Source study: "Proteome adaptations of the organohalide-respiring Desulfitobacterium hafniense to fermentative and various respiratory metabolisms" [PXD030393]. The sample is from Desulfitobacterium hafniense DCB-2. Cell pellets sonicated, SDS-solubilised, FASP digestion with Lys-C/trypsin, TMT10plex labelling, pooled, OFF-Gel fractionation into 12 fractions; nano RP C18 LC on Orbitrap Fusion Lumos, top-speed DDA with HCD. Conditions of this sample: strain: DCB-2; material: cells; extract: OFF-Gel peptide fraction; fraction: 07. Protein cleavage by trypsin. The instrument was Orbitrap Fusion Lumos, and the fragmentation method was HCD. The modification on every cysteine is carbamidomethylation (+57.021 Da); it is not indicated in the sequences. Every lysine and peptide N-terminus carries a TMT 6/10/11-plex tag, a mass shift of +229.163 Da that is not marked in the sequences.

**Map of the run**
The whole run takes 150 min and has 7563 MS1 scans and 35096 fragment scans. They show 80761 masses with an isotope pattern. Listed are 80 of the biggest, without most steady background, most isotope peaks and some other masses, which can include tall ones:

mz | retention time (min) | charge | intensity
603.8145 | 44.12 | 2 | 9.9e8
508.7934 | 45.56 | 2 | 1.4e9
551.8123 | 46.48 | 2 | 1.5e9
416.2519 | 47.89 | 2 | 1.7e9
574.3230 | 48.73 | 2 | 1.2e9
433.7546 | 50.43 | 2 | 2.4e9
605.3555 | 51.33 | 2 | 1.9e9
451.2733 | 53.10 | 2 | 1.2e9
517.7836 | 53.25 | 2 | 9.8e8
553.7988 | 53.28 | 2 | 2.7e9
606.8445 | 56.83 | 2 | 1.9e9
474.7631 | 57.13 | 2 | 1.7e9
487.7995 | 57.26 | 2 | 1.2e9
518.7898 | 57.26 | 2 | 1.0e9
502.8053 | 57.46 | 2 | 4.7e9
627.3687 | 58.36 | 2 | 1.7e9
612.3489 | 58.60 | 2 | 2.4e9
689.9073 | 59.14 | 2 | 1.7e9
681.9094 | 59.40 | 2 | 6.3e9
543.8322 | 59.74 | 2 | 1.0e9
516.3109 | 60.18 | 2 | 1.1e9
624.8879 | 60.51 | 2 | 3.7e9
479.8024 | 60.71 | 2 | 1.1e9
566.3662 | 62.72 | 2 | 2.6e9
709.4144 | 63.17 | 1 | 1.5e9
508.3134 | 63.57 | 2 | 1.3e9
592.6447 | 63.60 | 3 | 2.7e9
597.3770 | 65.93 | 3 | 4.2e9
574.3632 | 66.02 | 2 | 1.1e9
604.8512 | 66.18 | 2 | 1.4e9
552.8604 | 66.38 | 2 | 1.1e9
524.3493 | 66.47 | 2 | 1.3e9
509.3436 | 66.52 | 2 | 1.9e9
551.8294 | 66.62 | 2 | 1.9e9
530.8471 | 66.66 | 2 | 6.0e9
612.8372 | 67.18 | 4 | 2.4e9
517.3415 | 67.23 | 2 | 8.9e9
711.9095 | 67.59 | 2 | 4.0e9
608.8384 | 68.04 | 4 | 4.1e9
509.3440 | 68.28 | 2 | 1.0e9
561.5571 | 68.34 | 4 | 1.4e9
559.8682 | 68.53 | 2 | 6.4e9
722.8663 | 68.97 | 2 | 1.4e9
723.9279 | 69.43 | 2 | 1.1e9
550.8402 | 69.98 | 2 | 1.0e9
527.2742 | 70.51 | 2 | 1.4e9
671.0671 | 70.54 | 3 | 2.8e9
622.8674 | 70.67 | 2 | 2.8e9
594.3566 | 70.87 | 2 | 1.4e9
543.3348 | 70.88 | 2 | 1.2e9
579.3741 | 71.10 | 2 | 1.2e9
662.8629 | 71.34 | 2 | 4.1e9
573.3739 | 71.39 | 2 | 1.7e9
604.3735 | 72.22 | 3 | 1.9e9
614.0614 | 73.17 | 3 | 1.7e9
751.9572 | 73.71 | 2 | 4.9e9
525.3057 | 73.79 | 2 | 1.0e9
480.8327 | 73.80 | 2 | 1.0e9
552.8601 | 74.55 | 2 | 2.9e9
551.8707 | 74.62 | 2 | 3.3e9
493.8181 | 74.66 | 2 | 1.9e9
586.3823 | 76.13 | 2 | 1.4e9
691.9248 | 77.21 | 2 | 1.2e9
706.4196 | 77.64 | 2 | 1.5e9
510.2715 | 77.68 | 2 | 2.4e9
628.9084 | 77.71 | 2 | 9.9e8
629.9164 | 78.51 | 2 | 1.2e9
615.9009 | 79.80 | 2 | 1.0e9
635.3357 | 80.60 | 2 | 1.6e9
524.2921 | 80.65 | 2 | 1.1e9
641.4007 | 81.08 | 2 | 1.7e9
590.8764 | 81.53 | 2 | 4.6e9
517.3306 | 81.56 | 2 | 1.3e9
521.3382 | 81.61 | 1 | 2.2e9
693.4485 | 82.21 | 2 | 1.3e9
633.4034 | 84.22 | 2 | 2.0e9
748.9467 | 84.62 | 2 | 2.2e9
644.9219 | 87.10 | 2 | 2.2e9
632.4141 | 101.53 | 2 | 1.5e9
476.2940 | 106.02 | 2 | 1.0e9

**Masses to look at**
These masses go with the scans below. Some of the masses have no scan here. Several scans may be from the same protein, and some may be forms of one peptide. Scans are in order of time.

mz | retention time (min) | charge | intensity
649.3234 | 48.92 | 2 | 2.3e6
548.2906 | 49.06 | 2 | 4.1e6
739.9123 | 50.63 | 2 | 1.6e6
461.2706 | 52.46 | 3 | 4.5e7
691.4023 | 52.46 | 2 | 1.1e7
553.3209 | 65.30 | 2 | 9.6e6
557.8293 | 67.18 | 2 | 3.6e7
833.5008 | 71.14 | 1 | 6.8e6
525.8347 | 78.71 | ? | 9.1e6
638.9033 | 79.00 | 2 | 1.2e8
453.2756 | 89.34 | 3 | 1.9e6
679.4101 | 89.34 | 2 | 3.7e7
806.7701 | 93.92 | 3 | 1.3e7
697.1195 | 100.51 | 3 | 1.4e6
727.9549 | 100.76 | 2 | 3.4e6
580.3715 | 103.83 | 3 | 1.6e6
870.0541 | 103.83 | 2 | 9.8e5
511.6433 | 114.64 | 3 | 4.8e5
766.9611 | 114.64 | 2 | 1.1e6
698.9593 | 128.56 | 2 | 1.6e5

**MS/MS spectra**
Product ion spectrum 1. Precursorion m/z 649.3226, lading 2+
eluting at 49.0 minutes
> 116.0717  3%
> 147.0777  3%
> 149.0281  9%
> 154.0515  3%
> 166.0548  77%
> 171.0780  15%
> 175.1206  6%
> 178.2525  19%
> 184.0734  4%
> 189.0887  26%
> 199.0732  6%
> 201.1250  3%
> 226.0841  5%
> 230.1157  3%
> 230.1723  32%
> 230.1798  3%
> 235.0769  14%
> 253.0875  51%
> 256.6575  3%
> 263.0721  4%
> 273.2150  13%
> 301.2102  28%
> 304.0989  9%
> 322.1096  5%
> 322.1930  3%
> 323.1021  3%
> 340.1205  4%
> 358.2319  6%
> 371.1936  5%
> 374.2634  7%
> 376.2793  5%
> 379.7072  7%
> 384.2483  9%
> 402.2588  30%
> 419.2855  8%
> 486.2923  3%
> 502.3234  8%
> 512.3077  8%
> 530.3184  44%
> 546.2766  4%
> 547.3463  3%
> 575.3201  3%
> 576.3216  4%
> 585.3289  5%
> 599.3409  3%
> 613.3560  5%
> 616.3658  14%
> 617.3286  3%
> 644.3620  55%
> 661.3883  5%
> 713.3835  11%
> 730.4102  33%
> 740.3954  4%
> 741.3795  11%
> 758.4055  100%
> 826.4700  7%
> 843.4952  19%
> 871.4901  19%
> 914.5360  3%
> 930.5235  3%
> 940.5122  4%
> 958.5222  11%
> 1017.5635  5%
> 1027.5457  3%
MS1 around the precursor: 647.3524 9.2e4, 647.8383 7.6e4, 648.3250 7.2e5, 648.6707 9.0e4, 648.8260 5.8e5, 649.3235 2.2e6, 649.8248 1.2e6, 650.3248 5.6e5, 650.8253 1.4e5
Peptide: ATQNNISSSM[Oxidation] (prob. 0.99)
From: Outer membrane efflux protein (Dhaf_4479, B8FWI2)
Peak identities:
y1 166.0548
y2 253.0875
y3 340.1205
b1 301.2102
b2 402.2588
b3 530.3184
b4 644.3620
b5 758.4055
b6 871.4901
b7 958.5222
y2-CH4SO 189.0887
y2-H2O 235.0769
y3-H2O 322.1096
b2-H2O 384.2483
b3-H2O 512.3077
b5-H2O 740.3954
b5-NH3 741.3795
b7-H2O 940.5122
b8-H2O 1027.5457
a1 273.2150
a2 374.2634
a3 502.3234
a4 616.3658
a5 730.4102
a6 843.4952
a7 930.5235
int IS 201.1250
int TQ 230.1157
intact tag 230.1723

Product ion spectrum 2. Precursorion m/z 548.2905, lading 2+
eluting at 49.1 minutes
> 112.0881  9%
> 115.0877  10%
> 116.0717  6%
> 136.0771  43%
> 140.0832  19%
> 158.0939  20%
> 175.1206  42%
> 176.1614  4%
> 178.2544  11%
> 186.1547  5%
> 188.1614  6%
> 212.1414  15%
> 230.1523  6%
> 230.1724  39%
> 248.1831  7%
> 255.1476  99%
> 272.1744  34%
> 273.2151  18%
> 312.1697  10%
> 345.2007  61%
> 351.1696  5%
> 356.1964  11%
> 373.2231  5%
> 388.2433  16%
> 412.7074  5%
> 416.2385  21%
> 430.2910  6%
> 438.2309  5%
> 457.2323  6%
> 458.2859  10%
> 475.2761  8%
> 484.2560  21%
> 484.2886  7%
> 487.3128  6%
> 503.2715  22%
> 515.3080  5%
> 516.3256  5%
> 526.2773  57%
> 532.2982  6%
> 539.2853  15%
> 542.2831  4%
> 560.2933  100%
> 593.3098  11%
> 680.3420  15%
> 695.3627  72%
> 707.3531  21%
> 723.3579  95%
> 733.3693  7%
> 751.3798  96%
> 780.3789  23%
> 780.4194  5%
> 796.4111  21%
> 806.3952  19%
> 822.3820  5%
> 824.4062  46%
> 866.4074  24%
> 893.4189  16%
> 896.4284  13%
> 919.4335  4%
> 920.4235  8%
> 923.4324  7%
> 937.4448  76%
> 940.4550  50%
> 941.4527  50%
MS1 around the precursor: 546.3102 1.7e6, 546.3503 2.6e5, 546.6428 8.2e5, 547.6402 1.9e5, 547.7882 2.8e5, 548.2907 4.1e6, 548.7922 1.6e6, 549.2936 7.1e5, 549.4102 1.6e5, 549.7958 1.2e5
Peptide: DASGYTPR (prob. 0.99)
From: ATP-dependent endonuclease of the OLD family-like protein (Dhaf_0640, B8FV59)
Peak identities:
y1 175.1206
y2 272.1744
y3 373.2231
y5 593.3098
y6 680.3420
y7 751.3798
b1 345.2007
b2 416.2385
b3 503.2715
b4 560.2933
b5 723.3579
b6 824.4062
y1-NH3 158.0939
y2-NH3 255.1476
y3-NH3 356.1964
y7-H2O 733.3693
b4-H2O 542.2831
b6-H2O 806.3952
a2 388.2433
a3 475.2761
a4 532.2982
a5 695.3627
a6 796.4111
precursor-H2O++ 539.2853
imm R-NH3 112.0881
imm Y 136.0771
intact tag 230.1724

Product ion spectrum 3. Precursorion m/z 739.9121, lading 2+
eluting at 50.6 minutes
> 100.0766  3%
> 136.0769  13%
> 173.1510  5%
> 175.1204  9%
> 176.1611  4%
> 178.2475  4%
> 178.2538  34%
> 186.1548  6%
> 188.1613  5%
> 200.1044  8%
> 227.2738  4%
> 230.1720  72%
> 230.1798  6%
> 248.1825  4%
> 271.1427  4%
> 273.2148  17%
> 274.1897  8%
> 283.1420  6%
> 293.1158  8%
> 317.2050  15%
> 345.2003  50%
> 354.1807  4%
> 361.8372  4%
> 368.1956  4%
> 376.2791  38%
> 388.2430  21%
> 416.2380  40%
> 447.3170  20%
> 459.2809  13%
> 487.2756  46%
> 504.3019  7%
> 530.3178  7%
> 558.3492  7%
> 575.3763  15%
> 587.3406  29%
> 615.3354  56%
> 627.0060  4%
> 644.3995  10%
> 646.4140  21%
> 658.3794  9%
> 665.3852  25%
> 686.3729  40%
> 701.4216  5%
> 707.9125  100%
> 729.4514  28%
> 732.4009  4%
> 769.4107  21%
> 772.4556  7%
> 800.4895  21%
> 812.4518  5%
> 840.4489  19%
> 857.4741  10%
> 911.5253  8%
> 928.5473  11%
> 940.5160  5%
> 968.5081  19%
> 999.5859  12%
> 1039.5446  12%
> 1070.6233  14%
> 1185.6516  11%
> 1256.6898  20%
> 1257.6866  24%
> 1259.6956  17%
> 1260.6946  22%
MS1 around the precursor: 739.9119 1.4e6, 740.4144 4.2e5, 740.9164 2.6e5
Peptide: DAAQAM[Oxidation]AQAK (prob. 0.99)
From: Tetratricopeptide repeat protein (Dhaf_3013, B8FYW3)
Peak identities:
y1 376.2791
y2 447.3170
y3 575.3763
y4 646.4140
b1 345.2003
b2 416.2380
b3 487.2756
b4 615.3354
b5 686.3729
y3-NH3 558.3492
y5-CH4SO 729.4514
y6-CH4SO 800.4895
y7-CH4SO 928.5473
y8-CH4SO 999.5859
y9-CH4SO 1070.6233
b6-CH4SO 769.4107
b7-CH4SO 840.4489
b8-CH4SO 968.5081
b9-CH4SO 1039.5446
a1 317.2050
a2 388.2430
a3 459.2809
a4 587.3406
a5 658.3794
precursor-CH4SO++ 707.9125
int AAQ 271.1427
intact tag 230.1720

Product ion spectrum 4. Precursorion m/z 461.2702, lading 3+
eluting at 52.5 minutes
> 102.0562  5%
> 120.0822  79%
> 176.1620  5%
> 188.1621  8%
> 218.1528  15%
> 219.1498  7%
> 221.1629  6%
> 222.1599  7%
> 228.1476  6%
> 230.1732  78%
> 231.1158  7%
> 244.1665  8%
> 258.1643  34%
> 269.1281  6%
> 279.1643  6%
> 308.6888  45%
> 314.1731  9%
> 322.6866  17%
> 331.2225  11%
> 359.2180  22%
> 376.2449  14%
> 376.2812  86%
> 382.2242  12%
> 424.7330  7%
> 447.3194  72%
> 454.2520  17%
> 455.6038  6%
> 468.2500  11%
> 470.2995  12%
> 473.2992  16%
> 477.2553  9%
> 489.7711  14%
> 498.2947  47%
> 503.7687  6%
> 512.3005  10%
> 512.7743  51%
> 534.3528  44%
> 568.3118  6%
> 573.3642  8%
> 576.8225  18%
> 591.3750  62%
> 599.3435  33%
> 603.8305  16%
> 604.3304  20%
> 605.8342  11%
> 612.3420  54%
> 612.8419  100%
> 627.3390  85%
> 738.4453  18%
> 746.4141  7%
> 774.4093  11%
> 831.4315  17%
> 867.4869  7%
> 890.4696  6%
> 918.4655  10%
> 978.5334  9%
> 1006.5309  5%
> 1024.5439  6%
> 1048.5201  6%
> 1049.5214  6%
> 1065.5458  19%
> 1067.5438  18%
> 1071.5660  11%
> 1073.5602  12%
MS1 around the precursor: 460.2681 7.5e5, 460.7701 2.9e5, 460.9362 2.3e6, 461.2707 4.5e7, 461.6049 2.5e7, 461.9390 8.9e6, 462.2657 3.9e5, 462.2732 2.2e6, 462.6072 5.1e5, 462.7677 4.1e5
Peptide: EREFGSAK (prob. 0.99)
From: GreA/GreB family elongation factor (Dhaf_4883, B8G0E1)
Peak identities:
y1 376.2812
y2 447.3194
y3 534.3528
y4 591.3750
y5 738.4453
y6 867.4869
y7++ 512.3005
b1 359.2180
b2++ 258.1643
b3++ 322.6866
b5++ 424.7330
b6++ 468.2500
b7 1006.5309
b7++ 503.7687
y4-H2O 573.3642
b2-NH3 498.2947
b3-NH3 627.3390
b3-NH3++ 314.1731
b4-NH3 774.4093
b5-NH3 831.4315
b6-NH3 918.4655
a1 331.2225
a7 978.5334
imm E 102.0562
imm F 120.0822
intact tag 230.1732

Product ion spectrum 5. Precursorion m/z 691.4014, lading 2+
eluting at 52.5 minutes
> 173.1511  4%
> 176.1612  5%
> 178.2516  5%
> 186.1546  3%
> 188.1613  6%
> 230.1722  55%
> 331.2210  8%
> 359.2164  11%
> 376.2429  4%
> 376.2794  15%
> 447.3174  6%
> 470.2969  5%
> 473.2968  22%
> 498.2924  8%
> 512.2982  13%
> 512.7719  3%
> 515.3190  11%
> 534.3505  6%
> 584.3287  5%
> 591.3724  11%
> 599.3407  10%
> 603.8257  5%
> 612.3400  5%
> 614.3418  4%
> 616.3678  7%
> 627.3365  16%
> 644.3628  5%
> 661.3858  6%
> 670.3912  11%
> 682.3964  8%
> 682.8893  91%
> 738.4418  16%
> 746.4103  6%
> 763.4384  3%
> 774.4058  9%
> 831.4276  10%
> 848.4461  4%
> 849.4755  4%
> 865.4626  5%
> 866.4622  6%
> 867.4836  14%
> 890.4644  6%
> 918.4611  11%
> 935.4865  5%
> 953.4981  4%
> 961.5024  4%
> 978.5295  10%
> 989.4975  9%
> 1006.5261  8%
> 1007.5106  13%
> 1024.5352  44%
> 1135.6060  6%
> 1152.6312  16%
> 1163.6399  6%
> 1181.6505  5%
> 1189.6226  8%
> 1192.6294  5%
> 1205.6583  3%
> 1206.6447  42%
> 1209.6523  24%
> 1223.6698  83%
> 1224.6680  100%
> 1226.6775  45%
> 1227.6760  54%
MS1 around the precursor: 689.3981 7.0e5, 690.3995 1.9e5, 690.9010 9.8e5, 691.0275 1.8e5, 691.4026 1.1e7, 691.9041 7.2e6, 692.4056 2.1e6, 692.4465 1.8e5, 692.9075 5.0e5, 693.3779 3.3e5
The same neutral mass as scan 4, in a different charge state and at about the same time. The peaks in common include scan 4's b7, y1, y2, y3, y4, y5, y6 and y7++.
Peptide: EREFGSAK (prob. 0.99)
From: GreA/GreB family elongation factor (Dhaf_4883, B8G0E1)
Peak identities:
y1 376.2794
y2 447.3174
y3 534.3505
y4 591.3724
y5 738.4418
y6 867.4836
y7++ 512.2982
b1 359.2164
b2 515.3190
b3 644.3628
b6 935.4865
b7 1006.5261
y6-H2O 849.4755
b2-NH3 498.2924
b3-NH3 627.3365
b4-NH3 774.4058
b5-NH3 831.4276
b6-NH3 918.4611
b7-NH3 989.4975
a1 331.2210
a3 616.3678
a7 978.5295
precursor-H2O++ 682.3964
precursor-NH3++ 682.8893
intact tag 230.1722

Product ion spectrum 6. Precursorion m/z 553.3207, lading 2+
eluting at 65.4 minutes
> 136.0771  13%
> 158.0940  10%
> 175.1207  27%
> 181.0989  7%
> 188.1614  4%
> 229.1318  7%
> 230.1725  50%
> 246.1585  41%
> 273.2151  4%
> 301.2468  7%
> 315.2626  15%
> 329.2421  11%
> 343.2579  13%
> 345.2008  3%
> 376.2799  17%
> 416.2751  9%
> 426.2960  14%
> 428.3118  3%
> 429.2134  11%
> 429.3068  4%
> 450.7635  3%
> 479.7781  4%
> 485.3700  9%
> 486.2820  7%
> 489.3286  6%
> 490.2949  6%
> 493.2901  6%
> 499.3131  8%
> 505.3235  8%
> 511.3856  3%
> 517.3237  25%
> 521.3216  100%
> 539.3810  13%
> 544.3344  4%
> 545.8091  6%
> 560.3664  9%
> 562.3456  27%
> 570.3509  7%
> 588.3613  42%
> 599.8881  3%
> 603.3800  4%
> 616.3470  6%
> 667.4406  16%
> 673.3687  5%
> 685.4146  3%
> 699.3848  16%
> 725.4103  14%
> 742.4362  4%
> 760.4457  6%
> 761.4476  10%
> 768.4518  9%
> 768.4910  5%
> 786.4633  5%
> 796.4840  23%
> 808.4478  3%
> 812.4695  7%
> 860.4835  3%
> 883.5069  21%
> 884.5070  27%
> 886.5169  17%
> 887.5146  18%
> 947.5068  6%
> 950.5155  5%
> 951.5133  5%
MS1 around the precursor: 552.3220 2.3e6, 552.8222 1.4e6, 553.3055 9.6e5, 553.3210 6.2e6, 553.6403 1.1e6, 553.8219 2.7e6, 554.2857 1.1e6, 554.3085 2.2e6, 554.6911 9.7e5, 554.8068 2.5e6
Peptide: LM[Oxidation]IQEAR (prob. 0.99)
From: Peptidase U62 modulator of DNA gyrase (Dhaf_4087, B8FT80)
Peak identities:
y1 175.1207
y2 246.1585
y5 616.3470
b1 343.2579
b2 490.2949
b3 603.3800
b5 860.4835
y1-NH3 158.0940
y2-NH3 229.1318
y6-CH4SO 699.3848
b2-CH4SO 426.2960
b3-CH4SO 539.3810
b4-CH4SO 667.4406
b5-CH4SO 796.4840
a1 315.2626
precursor-CH4SO++ 521.3216
intact tag 230.1725

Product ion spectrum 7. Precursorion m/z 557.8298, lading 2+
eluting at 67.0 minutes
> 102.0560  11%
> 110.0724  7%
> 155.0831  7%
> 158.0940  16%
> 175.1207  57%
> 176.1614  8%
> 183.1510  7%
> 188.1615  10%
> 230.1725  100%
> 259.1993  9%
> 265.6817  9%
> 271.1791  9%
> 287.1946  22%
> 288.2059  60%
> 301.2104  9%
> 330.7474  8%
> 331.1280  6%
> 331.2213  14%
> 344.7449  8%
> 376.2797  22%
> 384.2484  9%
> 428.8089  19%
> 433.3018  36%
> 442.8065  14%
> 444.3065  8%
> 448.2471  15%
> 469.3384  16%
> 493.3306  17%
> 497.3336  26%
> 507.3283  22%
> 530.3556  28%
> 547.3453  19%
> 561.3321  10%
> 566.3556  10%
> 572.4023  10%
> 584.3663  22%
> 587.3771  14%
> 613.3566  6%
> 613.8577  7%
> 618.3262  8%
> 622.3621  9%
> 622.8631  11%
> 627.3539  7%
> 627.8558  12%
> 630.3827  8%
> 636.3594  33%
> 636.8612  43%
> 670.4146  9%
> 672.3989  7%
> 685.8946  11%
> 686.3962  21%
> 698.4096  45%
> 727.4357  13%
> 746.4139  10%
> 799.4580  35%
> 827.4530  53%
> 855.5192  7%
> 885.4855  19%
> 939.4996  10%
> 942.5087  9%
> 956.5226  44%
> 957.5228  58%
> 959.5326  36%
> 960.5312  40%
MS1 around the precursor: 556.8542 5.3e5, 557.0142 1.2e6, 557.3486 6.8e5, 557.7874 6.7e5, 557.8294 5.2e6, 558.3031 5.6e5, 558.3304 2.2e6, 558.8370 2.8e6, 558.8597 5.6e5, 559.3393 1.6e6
Peptide: GPLSNELR (prob. 0.99)
From: Peptidase U62 modulator of DNA gyrase (Dhaf_4087, B8FT80)
Peak identities:
y1 175.1207
y2 288.2059
y5 618.3262
b1 287.1946
b2 384.2484
b3 497.3336
b4 584.3663
b5 698.4096
b6 827.4530
y1-NH3 158.0940
y2-NH3 271.1791
b4-H2O 566.3556
a1 259.1993
a3 469.3384
a5 670.4146
a6 799.4580
int SNE 331.1280
imm E 102.0560
intact tag 230.1725

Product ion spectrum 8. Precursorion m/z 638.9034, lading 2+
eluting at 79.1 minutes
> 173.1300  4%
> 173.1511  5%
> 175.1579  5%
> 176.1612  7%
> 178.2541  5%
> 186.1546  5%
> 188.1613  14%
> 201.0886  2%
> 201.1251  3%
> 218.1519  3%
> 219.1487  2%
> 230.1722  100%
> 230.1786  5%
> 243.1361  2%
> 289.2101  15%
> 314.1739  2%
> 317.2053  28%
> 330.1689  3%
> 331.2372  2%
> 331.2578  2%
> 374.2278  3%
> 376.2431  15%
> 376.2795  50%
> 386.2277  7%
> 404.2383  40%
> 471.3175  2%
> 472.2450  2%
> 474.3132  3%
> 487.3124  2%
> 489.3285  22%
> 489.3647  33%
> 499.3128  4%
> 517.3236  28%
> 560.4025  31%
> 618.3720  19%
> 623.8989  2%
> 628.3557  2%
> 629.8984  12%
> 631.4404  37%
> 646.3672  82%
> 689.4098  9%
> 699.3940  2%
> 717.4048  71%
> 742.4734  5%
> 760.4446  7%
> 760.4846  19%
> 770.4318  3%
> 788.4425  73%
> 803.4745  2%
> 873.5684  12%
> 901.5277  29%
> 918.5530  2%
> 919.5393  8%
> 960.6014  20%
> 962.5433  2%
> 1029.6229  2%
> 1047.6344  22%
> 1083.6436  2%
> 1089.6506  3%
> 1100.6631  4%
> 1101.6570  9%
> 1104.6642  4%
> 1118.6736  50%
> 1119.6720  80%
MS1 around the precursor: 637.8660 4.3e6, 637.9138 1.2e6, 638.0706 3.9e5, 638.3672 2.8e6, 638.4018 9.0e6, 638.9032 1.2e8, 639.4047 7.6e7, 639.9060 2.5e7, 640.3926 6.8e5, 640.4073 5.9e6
Peptide: SSLEAALK (prob. 0.99)
From: Outer membrane efflux protein (Dhaf_4479, B8FWI2)
Peak identities:
y1 376.2795
y2 489.3647
y3 560.4025
y4 631.4404
y5 760.4846
y6 873.5684
y7 960.6014
b1 317.2053
b2 404.2383
b3 517.3236
b4 646.3672
b5 717.4048
b6 788.4425
b7 901.5277
y5-H2O 742.4734
b2-H2O 386.2277
b3-H2O 499.3128
b4-H2O 628.3557
b5-H2O 699.3940
b6-H2O 770.4318
a1 289.2101
a2 376.2431
a3 489.3285
a4 618.3720
a5 689.4098
a6 760.4446
precursor-H2O++ 629.8984
int SL-CO 173.1300
int EA 201.0886
int SL 201.1251
int LE 243.1361
int LEA 314.1739
int SLE 330.1689
intact tag 230.1722

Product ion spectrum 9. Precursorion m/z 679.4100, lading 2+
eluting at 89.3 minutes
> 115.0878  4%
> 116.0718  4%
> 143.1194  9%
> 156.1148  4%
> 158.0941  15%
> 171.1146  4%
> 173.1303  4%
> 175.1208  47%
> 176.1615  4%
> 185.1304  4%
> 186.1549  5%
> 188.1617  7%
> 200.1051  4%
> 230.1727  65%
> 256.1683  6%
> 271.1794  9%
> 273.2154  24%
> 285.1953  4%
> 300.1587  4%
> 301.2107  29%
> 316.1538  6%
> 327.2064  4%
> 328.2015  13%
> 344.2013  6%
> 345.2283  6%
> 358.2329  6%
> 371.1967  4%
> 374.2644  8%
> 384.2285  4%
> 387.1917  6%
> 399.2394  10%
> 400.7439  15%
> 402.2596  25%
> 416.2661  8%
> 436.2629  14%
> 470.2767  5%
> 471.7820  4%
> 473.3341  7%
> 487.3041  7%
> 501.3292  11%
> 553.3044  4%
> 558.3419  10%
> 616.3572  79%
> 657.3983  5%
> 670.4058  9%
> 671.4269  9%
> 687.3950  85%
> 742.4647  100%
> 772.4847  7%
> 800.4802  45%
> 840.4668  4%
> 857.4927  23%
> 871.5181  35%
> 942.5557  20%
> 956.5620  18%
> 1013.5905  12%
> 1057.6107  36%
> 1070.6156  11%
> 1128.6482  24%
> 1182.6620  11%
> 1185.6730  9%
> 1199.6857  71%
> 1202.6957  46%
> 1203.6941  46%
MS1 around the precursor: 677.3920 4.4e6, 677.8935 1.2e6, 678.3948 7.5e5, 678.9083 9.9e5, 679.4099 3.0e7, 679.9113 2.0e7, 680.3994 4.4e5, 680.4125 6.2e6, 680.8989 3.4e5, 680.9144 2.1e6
Peptide: ATVDALAAAGLR (prob. 0.99)
From: Cobalamin B12-binding domain protein (Dhaf_3886, B8FSB4)
Peak identities:
y1 175.1208
y3 345.2283
y4 416.2661
y5 487.3041
y6 558.3419
y7 671.4269
y8 742.4647
y9 857.4927
y10 956.5620
y11 1057.6107
b1 301.2107
b2 402.2596
b3 501.3292
b4 616.3572
b5 687.3950
b6 800.4802
b7 871.5181
b8 942.5557
b9 1013.5905
b10 1070.6156
y1-NH3 158.0941
y2-NH3 271.1794
y3-NH3 328.2015
y4-NH3 399.2394
y5-NH3 470.2767
y9-NH3 840.4668
a1 273.2154
a2 374.2644
a3 473.3341
a6 772.4847
precursor-H2O++ 670.4058
int GL-CO 143.1194
int GL 171.1146
int AL 185.1304
int AAG 200.1051
int ALA 256.1683
int DAL 300.1587
int TVD 316.1538
int ALAA 327.2064
int DALA 371.1967
int TVDA 387.1917
intact tag 230.1727

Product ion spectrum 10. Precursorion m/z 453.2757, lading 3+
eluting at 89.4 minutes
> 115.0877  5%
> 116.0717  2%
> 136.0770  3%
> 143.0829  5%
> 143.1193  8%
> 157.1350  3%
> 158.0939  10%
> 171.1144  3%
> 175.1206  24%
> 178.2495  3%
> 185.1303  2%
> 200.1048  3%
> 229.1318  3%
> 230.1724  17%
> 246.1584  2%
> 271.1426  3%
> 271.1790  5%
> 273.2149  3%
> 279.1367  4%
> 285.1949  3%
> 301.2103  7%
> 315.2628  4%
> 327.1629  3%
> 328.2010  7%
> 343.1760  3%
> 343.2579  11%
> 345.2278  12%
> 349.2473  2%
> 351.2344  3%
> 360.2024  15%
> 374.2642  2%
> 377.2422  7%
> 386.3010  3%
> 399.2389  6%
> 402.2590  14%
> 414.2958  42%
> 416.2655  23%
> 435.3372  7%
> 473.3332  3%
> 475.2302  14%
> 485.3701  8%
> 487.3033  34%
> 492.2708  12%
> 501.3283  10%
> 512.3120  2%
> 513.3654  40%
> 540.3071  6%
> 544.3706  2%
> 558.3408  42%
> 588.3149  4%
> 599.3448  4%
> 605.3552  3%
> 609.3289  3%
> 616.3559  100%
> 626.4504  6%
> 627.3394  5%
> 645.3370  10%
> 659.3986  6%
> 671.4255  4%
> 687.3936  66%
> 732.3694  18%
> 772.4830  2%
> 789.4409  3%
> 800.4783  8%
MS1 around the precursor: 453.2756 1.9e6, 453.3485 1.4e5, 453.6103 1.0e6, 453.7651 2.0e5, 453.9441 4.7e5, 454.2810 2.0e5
The same neutral mass as scan 9, in a different charge state and at about the same time. The peaks in common include scan 9's b5, b6, y1, y3, y4, y5, y6 and y7.
Peptide: ATVDALAAAGLR (prob. 0.99)
From: Cobalamin B12-binding domain protein (Dhaf_3886, B8FSB4)
Peak identities:
y1 175.1206
y3 345.2278
y4 416.2655
y5 487.3033
y6 558.3408
y7 671.4255
b1 301.2103
b2 402.2590
b3 501.3283
b4 616.3559
b5 687.3936
b6 800.4783
y1-NH3 158.0939
y2-NH3 271.1790
y3-NH3 328.2010
y4-NH3 399.2389
a1 273.2149
a2 374.2642
a3 473.3332
a5 659.3986
a6 772.4830
int AA-CO 115.0877
int AA 143.0829
int GL-CO 143.1193
int AL-CO 157.1350
int GL 171.1144
int AL 185.1303
int AAG 200.1048
int AAAG 271.1426
intact tag 230.1724

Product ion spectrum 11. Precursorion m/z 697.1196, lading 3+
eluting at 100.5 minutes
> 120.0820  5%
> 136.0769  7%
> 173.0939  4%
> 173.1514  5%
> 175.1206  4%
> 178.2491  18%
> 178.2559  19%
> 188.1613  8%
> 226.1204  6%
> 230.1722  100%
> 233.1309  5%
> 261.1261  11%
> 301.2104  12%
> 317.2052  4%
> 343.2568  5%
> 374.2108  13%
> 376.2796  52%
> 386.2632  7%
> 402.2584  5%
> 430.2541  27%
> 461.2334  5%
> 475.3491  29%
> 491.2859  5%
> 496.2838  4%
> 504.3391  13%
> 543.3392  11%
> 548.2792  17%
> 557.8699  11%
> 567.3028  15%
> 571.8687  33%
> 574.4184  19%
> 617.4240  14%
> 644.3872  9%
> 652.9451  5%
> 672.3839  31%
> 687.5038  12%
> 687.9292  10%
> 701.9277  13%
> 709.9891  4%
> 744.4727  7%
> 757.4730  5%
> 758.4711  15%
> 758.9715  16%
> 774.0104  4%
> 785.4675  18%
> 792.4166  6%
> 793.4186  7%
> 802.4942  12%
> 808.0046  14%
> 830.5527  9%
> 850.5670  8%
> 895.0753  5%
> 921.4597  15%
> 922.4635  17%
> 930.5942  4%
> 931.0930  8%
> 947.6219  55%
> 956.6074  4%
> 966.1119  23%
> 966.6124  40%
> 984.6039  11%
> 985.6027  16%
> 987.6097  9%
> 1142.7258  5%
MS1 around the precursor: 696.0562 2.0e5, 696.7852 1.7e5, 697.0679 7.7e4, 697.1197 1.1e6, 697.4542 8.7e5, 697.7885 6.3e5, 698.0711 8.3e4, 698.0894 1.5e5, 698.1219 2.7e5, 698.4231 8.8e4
Peptide: AEIELKPYLVVK (prob. 0.99)
From: Peptidase U62 modulator of DNA gyrase (Dhaf_4087, B8FT80)
Peak identities:
y1 376.2796
y2 475.3491
y3 574.4184
y4 687.5038
y5 850.5670
y6 947.6219
y7++ 652.9451
y9++ 774.0104
y10++ 830.5527
y11++ 895.0753
b1 301.2104
b2 430.2541
b3 543.3392
b4 672.3839
b5 785.4675
b6 1142.7258
b6++ 571.8687
b8++ 701.9277
b9++ 758.4711
b10++ 808.0046
y6-NH3 930.5942
a2 402.2584
a4 644.3872
a5 757.4730
int PY-CO 233.1309
int PY 261.1261
int PYL 374.2108
imm Y 136.0769
intact tag 230.1722
b9++ isotope 758.9715

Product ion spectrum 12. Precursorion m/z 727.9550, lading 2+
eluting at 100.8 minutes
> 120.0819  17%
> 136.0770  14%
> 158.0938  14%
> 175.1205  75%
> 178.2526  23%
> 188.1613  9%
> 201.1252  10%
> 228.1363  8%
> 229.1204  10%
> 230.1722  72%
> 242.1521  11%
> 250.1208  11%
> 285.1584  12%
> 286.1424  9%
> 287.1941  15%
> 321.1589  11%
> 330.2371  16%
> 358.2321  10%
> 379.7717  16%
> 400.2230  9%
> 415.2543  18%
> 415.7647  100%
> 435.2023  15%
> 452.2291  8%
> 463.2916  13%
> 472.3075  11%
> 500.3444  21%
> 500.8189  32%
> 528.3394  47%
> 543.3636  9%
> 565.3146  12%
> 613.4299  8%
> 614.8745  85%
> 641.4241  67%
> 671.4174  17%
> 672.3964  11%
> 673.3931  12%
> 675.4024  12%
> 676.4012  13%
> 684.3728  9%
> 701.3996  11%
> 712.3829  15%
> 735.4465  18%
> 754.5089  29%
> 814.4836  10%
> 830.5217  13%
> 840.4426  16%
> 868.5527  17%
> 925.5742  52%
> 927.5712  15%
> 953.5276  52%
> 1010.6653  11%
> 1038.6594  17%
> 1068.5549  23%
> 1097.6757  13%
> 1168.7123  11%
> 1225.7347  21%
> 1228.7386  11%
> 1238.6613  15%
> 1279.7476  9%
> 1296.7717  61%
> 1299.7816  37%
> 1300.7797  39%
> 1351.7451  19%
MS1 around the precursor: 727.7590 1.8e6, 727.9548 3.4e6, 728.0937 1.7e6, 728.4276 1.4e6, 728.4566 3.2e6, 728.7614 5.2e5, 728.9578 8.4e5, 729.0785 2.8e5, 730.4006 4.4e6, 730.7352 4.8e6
Peptide: GAGLLINGIIER (prob. 0.99)
From: ATP-dependent endonuclease of the OLD family-like protein (Dhaf_0640, B8FV59)
Peak identities:
y1 175.1205
y6 701.3996
y7 814.4836
y8 927.5712
y10 1097.6757
y11 1168.7123
b1 287.1941
b2 358.2321
b3 415.2543
b4 528.3394
b5 641.4241
b6 754.5089
b7 868.5527
b8 925.5742
b9 1038.6594
y1-NH3 158.0938
y3-NH3 400.2230
y6-NH3 684.3728
a2 330.2371
a4 500.3444
a5 613.4299
a9 1010.6653
int AGL 242.1521
int ING 285.1584
intact tag 230.1722

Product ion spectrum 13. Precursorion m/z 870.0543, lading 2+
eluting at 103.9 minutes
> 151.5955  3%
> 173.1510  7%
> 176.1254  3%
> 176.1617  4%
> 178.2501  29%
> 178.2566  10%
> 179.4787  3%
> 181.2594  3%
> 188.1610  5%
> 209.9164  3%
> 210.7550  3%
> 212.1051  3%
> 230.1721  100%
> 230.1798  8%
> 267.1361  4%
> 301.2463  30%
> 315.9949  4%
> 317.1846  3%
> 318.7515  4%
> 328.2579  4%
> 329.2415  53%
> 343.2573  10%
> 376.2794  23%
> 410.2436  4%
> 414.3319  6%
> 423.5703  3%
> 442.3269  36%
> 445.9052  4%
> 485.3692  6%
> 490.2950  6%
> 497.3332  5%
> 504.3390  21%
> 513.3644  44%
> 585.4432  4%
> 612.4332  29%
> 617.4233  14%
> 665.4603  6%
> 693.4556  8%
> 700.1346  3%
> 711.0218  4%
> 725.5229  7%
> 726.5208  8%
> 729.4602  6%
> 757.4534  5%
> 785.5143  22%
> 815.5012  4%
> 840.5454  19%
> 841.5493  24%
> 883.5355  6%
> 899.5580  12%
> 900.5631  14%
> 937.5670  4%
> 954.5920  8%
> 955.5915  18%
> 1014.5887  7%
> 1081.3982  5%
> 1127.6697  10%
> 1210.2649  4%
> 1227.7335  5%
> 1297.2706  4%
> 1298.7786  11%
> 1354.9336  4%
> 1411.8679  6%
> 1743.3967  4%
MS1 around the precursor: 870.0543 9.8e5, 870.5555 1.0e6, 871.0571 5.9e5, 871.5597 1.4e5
Peptide: VIAVLDNPALQK (prob. 0.99)
From: Tetratricopeptide repeat protein (Dhaf_3013, B8FYW3)
Peak identities:
y1 376.2794
y2 504.3390
y3 617.4233
y5 785.5143
y6 899.5580
y7 1014.5887
y8 1127.6697
b1 329.2415
b2 442.3269
b3 513.3644
b4 612.4332
b5 725.5229
b6 840.5454
b7 954.5920
b7-NH3 937.5670
a1 301.2463
a2 414.3319
a3 485.3692
int NP 212.1051
int PALQ 410.2436
intact tag 230.1721

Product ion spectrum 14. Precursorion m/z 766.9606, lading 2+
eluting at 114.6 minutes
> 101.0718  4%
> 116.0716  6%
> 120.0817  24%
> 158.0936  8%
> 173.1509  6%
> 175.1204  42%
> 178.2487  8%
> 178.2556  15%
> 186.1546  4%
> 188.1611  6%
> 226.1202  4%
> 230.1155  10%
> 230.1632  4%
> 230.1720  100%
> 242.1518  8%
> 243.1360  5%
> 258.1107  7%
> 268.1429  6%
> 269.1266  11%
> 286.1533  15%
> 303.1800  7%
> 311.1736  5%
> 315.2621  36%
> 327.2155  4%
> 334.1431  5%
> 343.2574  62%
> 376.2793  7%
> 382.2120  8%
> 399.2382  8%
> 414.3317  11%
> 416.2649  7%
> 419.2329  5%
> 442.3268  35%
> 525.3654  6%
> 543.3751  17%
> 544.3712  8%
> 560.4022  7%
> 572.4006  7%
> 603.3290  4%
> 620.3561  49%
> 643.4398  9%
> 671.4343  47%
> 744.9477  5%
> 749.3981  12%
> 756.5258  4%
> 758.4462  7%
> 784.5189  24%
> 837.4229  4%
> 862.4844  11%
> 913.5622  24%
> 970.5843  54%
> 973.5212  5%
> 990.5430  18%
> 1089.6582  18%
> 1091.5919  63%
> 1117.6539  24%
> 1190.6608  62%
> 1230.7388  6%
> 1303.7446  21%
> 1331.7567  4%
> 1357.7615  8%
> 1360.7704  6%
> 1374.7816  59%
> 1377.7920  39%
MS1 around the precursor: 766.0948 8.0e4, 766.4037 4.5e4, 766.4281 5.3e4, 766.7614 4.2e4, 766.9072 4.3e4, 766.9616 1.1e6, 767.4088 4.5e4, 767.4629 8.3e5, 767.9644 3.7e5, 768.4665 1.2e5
Peptide: LVTQLEGFLQR (prob. 0.99)
From: Peptidase U62 modulator of DNA gyrase (Dhaf_4087, B8FT80)
Peak identities:
y1 175.1204
y2 303.1800
y3 416.2649
y5 620.3561
y6 749.3981
y7 862.4844
y8 990.5430
y9 1091.5919
y10 1190.6608
b1 343.2574
b2 442.3268
b3 543.3751
b4 671.4343
b5 784.5189
b6 913.5622
b7 970.5843
b8 1117.6539
b9 1230.7388
y1-NH3 158.0936
y2-NH3 286.1533
y3-NH3 399.2382
y5-NH3 603.3290
y8-NH3 973.5212
b3-H2O 525.3654
a1 315.2621
a2 414.3317
a4 643.4398
a5 756.5258
a8 1089.6582
precursor-NH3++ 758.4462
int TQ 230.1155
int QL 242.1518
int LE 243.1360
int EGF 334.1431
imm Q 101.0718
imm F 120.0817
intact tag 230.1720

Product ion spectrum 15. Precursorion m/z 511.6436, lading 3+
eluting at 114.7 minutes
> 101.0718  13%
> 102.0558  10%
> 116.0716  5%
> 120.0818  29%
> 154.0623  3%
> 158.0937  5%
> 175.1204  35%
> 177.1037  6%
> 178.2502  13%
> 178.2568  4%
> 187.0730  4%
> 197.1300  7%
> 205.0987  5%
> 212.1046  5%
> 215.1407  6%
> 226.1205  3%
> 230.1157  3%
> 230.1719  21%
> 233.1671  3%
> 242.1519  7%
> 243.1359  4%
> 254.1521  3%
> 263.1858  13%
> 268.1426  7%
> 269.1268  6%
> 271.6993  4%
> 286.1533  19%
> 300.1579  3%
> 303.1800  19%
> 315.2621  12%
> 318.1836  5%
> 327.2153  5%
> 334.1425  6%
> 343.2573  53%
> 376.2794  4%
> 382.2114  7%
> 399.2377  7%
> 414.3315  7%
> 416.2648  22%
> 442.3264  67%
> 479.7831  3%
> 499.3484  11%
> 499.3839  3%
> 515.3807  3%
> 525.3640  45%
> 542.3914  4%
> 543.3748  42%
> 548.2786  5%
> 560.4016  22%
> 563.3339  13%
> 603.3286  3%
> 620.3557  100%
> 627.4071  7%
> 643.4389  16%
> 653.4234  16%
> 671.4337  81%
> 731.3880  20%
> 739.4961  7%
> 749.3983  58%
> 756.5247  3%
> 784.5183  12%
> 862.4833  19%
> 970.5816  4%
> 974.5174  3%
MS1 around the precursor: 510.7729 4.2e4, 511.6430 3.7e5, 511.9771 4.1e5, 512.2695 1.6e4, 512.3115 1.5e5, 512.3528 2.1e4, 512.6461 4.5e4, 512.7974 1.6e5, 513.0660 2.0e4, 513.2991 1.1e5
The same neutral mass as scan 14, in a different charge state and at about the same time. The peaks in common include scan 14's b5, b7, y1, y2, y3, y5, y6 and y7.
Peptide: LVTQLEGFLQR (prob. 0.99)
From: Peptidase U62 modulator of DNA gyrase (Dhaf_4087, B8FT80)
Peak identities:
y1 175.1204
y2 303.1800
y3 416.2648
y4 563.3339
y5 620.3557
y6 749.3983
y7 862.4833
b1 343.2573
b2 442.3264
b3 543.3748
b4 671.4337
b5 784.5183
b7 970.5816
y1-NH3 158.0937
y2-NH3 286.1533
y3-NH3 399.2377
y5-NH3 603.3286
y6-H2O 731.3880
b3-H2O 525.3640
b4-H2O 653.4234
a1 315.2621
a2 414.3315
a3 515.3807
a4 643.4389
a5 756.5247
int GF-CO 177.1037
int EG 187.0730
int GF 205.0987
int TQ-H2O 212.1046
int LE-CO 215.1407
int TQ 230.1157
int QL 242.1519
int LE 243.1359
int LEG 300.1579
int GFL 318.1836
int EGF 334.1425
imm Q 101.0718
imm E 102.0558
imm F 120.0818
intact tag 230.1719

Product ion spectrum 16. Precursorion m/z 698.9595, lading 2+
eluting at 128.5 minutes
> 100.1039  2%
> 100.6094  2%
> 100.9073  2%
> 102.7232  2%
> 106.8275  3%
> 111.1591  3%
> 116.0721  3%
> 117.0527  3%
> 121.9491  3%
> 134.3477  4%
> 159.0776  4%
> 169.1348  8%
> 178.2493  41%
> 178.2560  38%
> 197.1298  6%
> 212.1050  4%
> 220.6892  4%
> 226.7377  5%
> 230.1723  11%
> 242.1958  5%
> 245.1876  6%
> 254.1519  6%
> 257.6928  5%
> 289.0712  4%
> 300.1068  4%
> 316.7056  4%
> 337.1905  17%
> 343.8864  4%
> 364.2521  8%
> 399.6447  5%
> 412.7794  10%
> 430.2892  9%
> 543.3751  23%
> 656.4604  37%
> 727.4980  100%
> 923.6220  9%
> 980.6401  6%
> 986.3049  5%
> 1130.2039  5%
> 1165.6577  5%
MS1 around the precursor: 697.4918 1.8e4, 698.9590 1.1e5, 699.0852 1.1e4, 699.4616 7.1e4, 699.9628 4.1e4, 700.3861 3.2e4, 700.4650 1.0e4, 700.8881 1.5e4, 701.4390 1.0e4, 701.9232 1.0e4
Peptide: ISILAPVGTAIL (prob. 0.99)
From: GreA/GreB family elongation factor (Dhaf_4883, B8G0E1)
Peak identities:
y2 245.1876
b2 430.2892
b3 543.3751
b4 656.4604
b5 727.4980
b7 923.6220
b8 980.6401
int GT 159.0776
int PV-CO 169.1348
int PV 197.1298
int PVG 254.1519
intact tag 230.1723

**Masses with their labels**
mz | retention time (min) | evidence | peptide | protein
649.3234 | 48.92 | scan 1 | ATQNNISSSM[Oxidation] | Outer membrane efflux protein (B8FWI2)
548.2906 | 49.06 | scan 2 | DASGYTPR | ATP-dependent endonuclease of the OLD family-like protein (B8FV59)
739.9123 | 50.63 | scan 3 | DAAQAM[Oxidation]AQAK | Tetratricopeptide repeat protein (B8FYW3)
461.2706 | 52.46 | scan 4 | EREFGSAK | GreA/GreB family elongation factor (B8G0E1)
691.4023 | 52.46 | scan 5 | EREFGSAK | GreA/GreB family elongation factor (B8G0E1)
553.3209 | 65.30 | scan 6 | LM[Oxidation]IQEAR | Peptidase U62 modulator of DNA gyrase (B8FT80)
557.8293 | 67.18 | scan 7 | GPLSNELR | Peptidase U62 modulator of DNA gyrase (B8FT80)
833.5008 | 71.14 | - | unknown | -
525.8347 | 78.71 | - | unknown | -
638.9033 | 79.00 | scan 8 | SSLEAALK | Outer membrane efflux protein (B8FWI2)
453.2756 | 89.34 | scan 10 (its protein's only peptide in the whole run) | ATVDALAAAGLR | Cobalamin B12-binding domain protein (B8FSB4) (rests on one peptide)
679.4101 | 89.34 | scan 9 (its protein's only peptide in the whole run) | ATVDALAAAGLR | Cobalamin B12-binding domain protein (B8FSB4) (rests on one peptide)
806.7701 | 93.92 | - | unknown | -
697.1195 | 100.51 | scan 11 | AEIELKPYLVVK | Peptidase U62 modulator of DNA gyrase (B8FT80)
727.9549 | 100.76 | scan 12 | GAGLLINGIIER | ATP-dependent endonuclease of the OLD family-like protein (B8FV59)
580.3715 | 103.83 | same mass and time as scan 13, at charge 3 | VIAVLDNPALQK | Tetratricopeptide repeat protein (B8FYW3)
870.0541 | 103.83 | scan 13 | VIAVLDNPALQK | Tetratricopeptide repeat protein (B8FYW3)
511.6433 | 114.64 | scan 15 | LVTQLEGFLQR | Peptidase U62 modulator of DNA gyrase (B8FT80)
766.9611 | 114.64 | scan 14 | LVTQLEGFLQR | Peptidase U62 modulator of DNA gyrase (B8FT80)
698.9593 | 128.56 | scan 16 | ISILAPVGTAIL | GreA/GreB family elongation factor (B8G0E1)

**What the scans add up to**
- Scans 1 and 8: 2 peptides of Outer membrane efflux protein (Dhaf_4479, B8FWI2). These scans cover residues 201-218 of its 395 residues.
- Scans 2 and 12: 2 peptides of ATP-dependent endonuclease of the OLD family-like protein (Dhaf_0640, B8FV59). These scans cover residues 146-157 and 534-541 of its 601 residues.
- Scans 3 and 13: 2 peptides of Tetratricopeptide repeat protein (Dhaf_3013, B8FYW3). These scans cover residues 128-139 and 315-324 of its 340 residues.
- Scans 4, 5 and 16: 2 peptides of GreA/GreB family elongation factor (Dhaf_4883, B8G0E1). These scans cover residues 22-29 and 91-102 of its 138 residues.
- Scans 6, 7, 11, 14 and 15: 4 peptides of Peptidase U62 modulator of DNA gyrase (Dhaf_4087, B8FT80). These scans cover residues 3-13, 17-24, 30-36 and 423-434 of its 440 residues.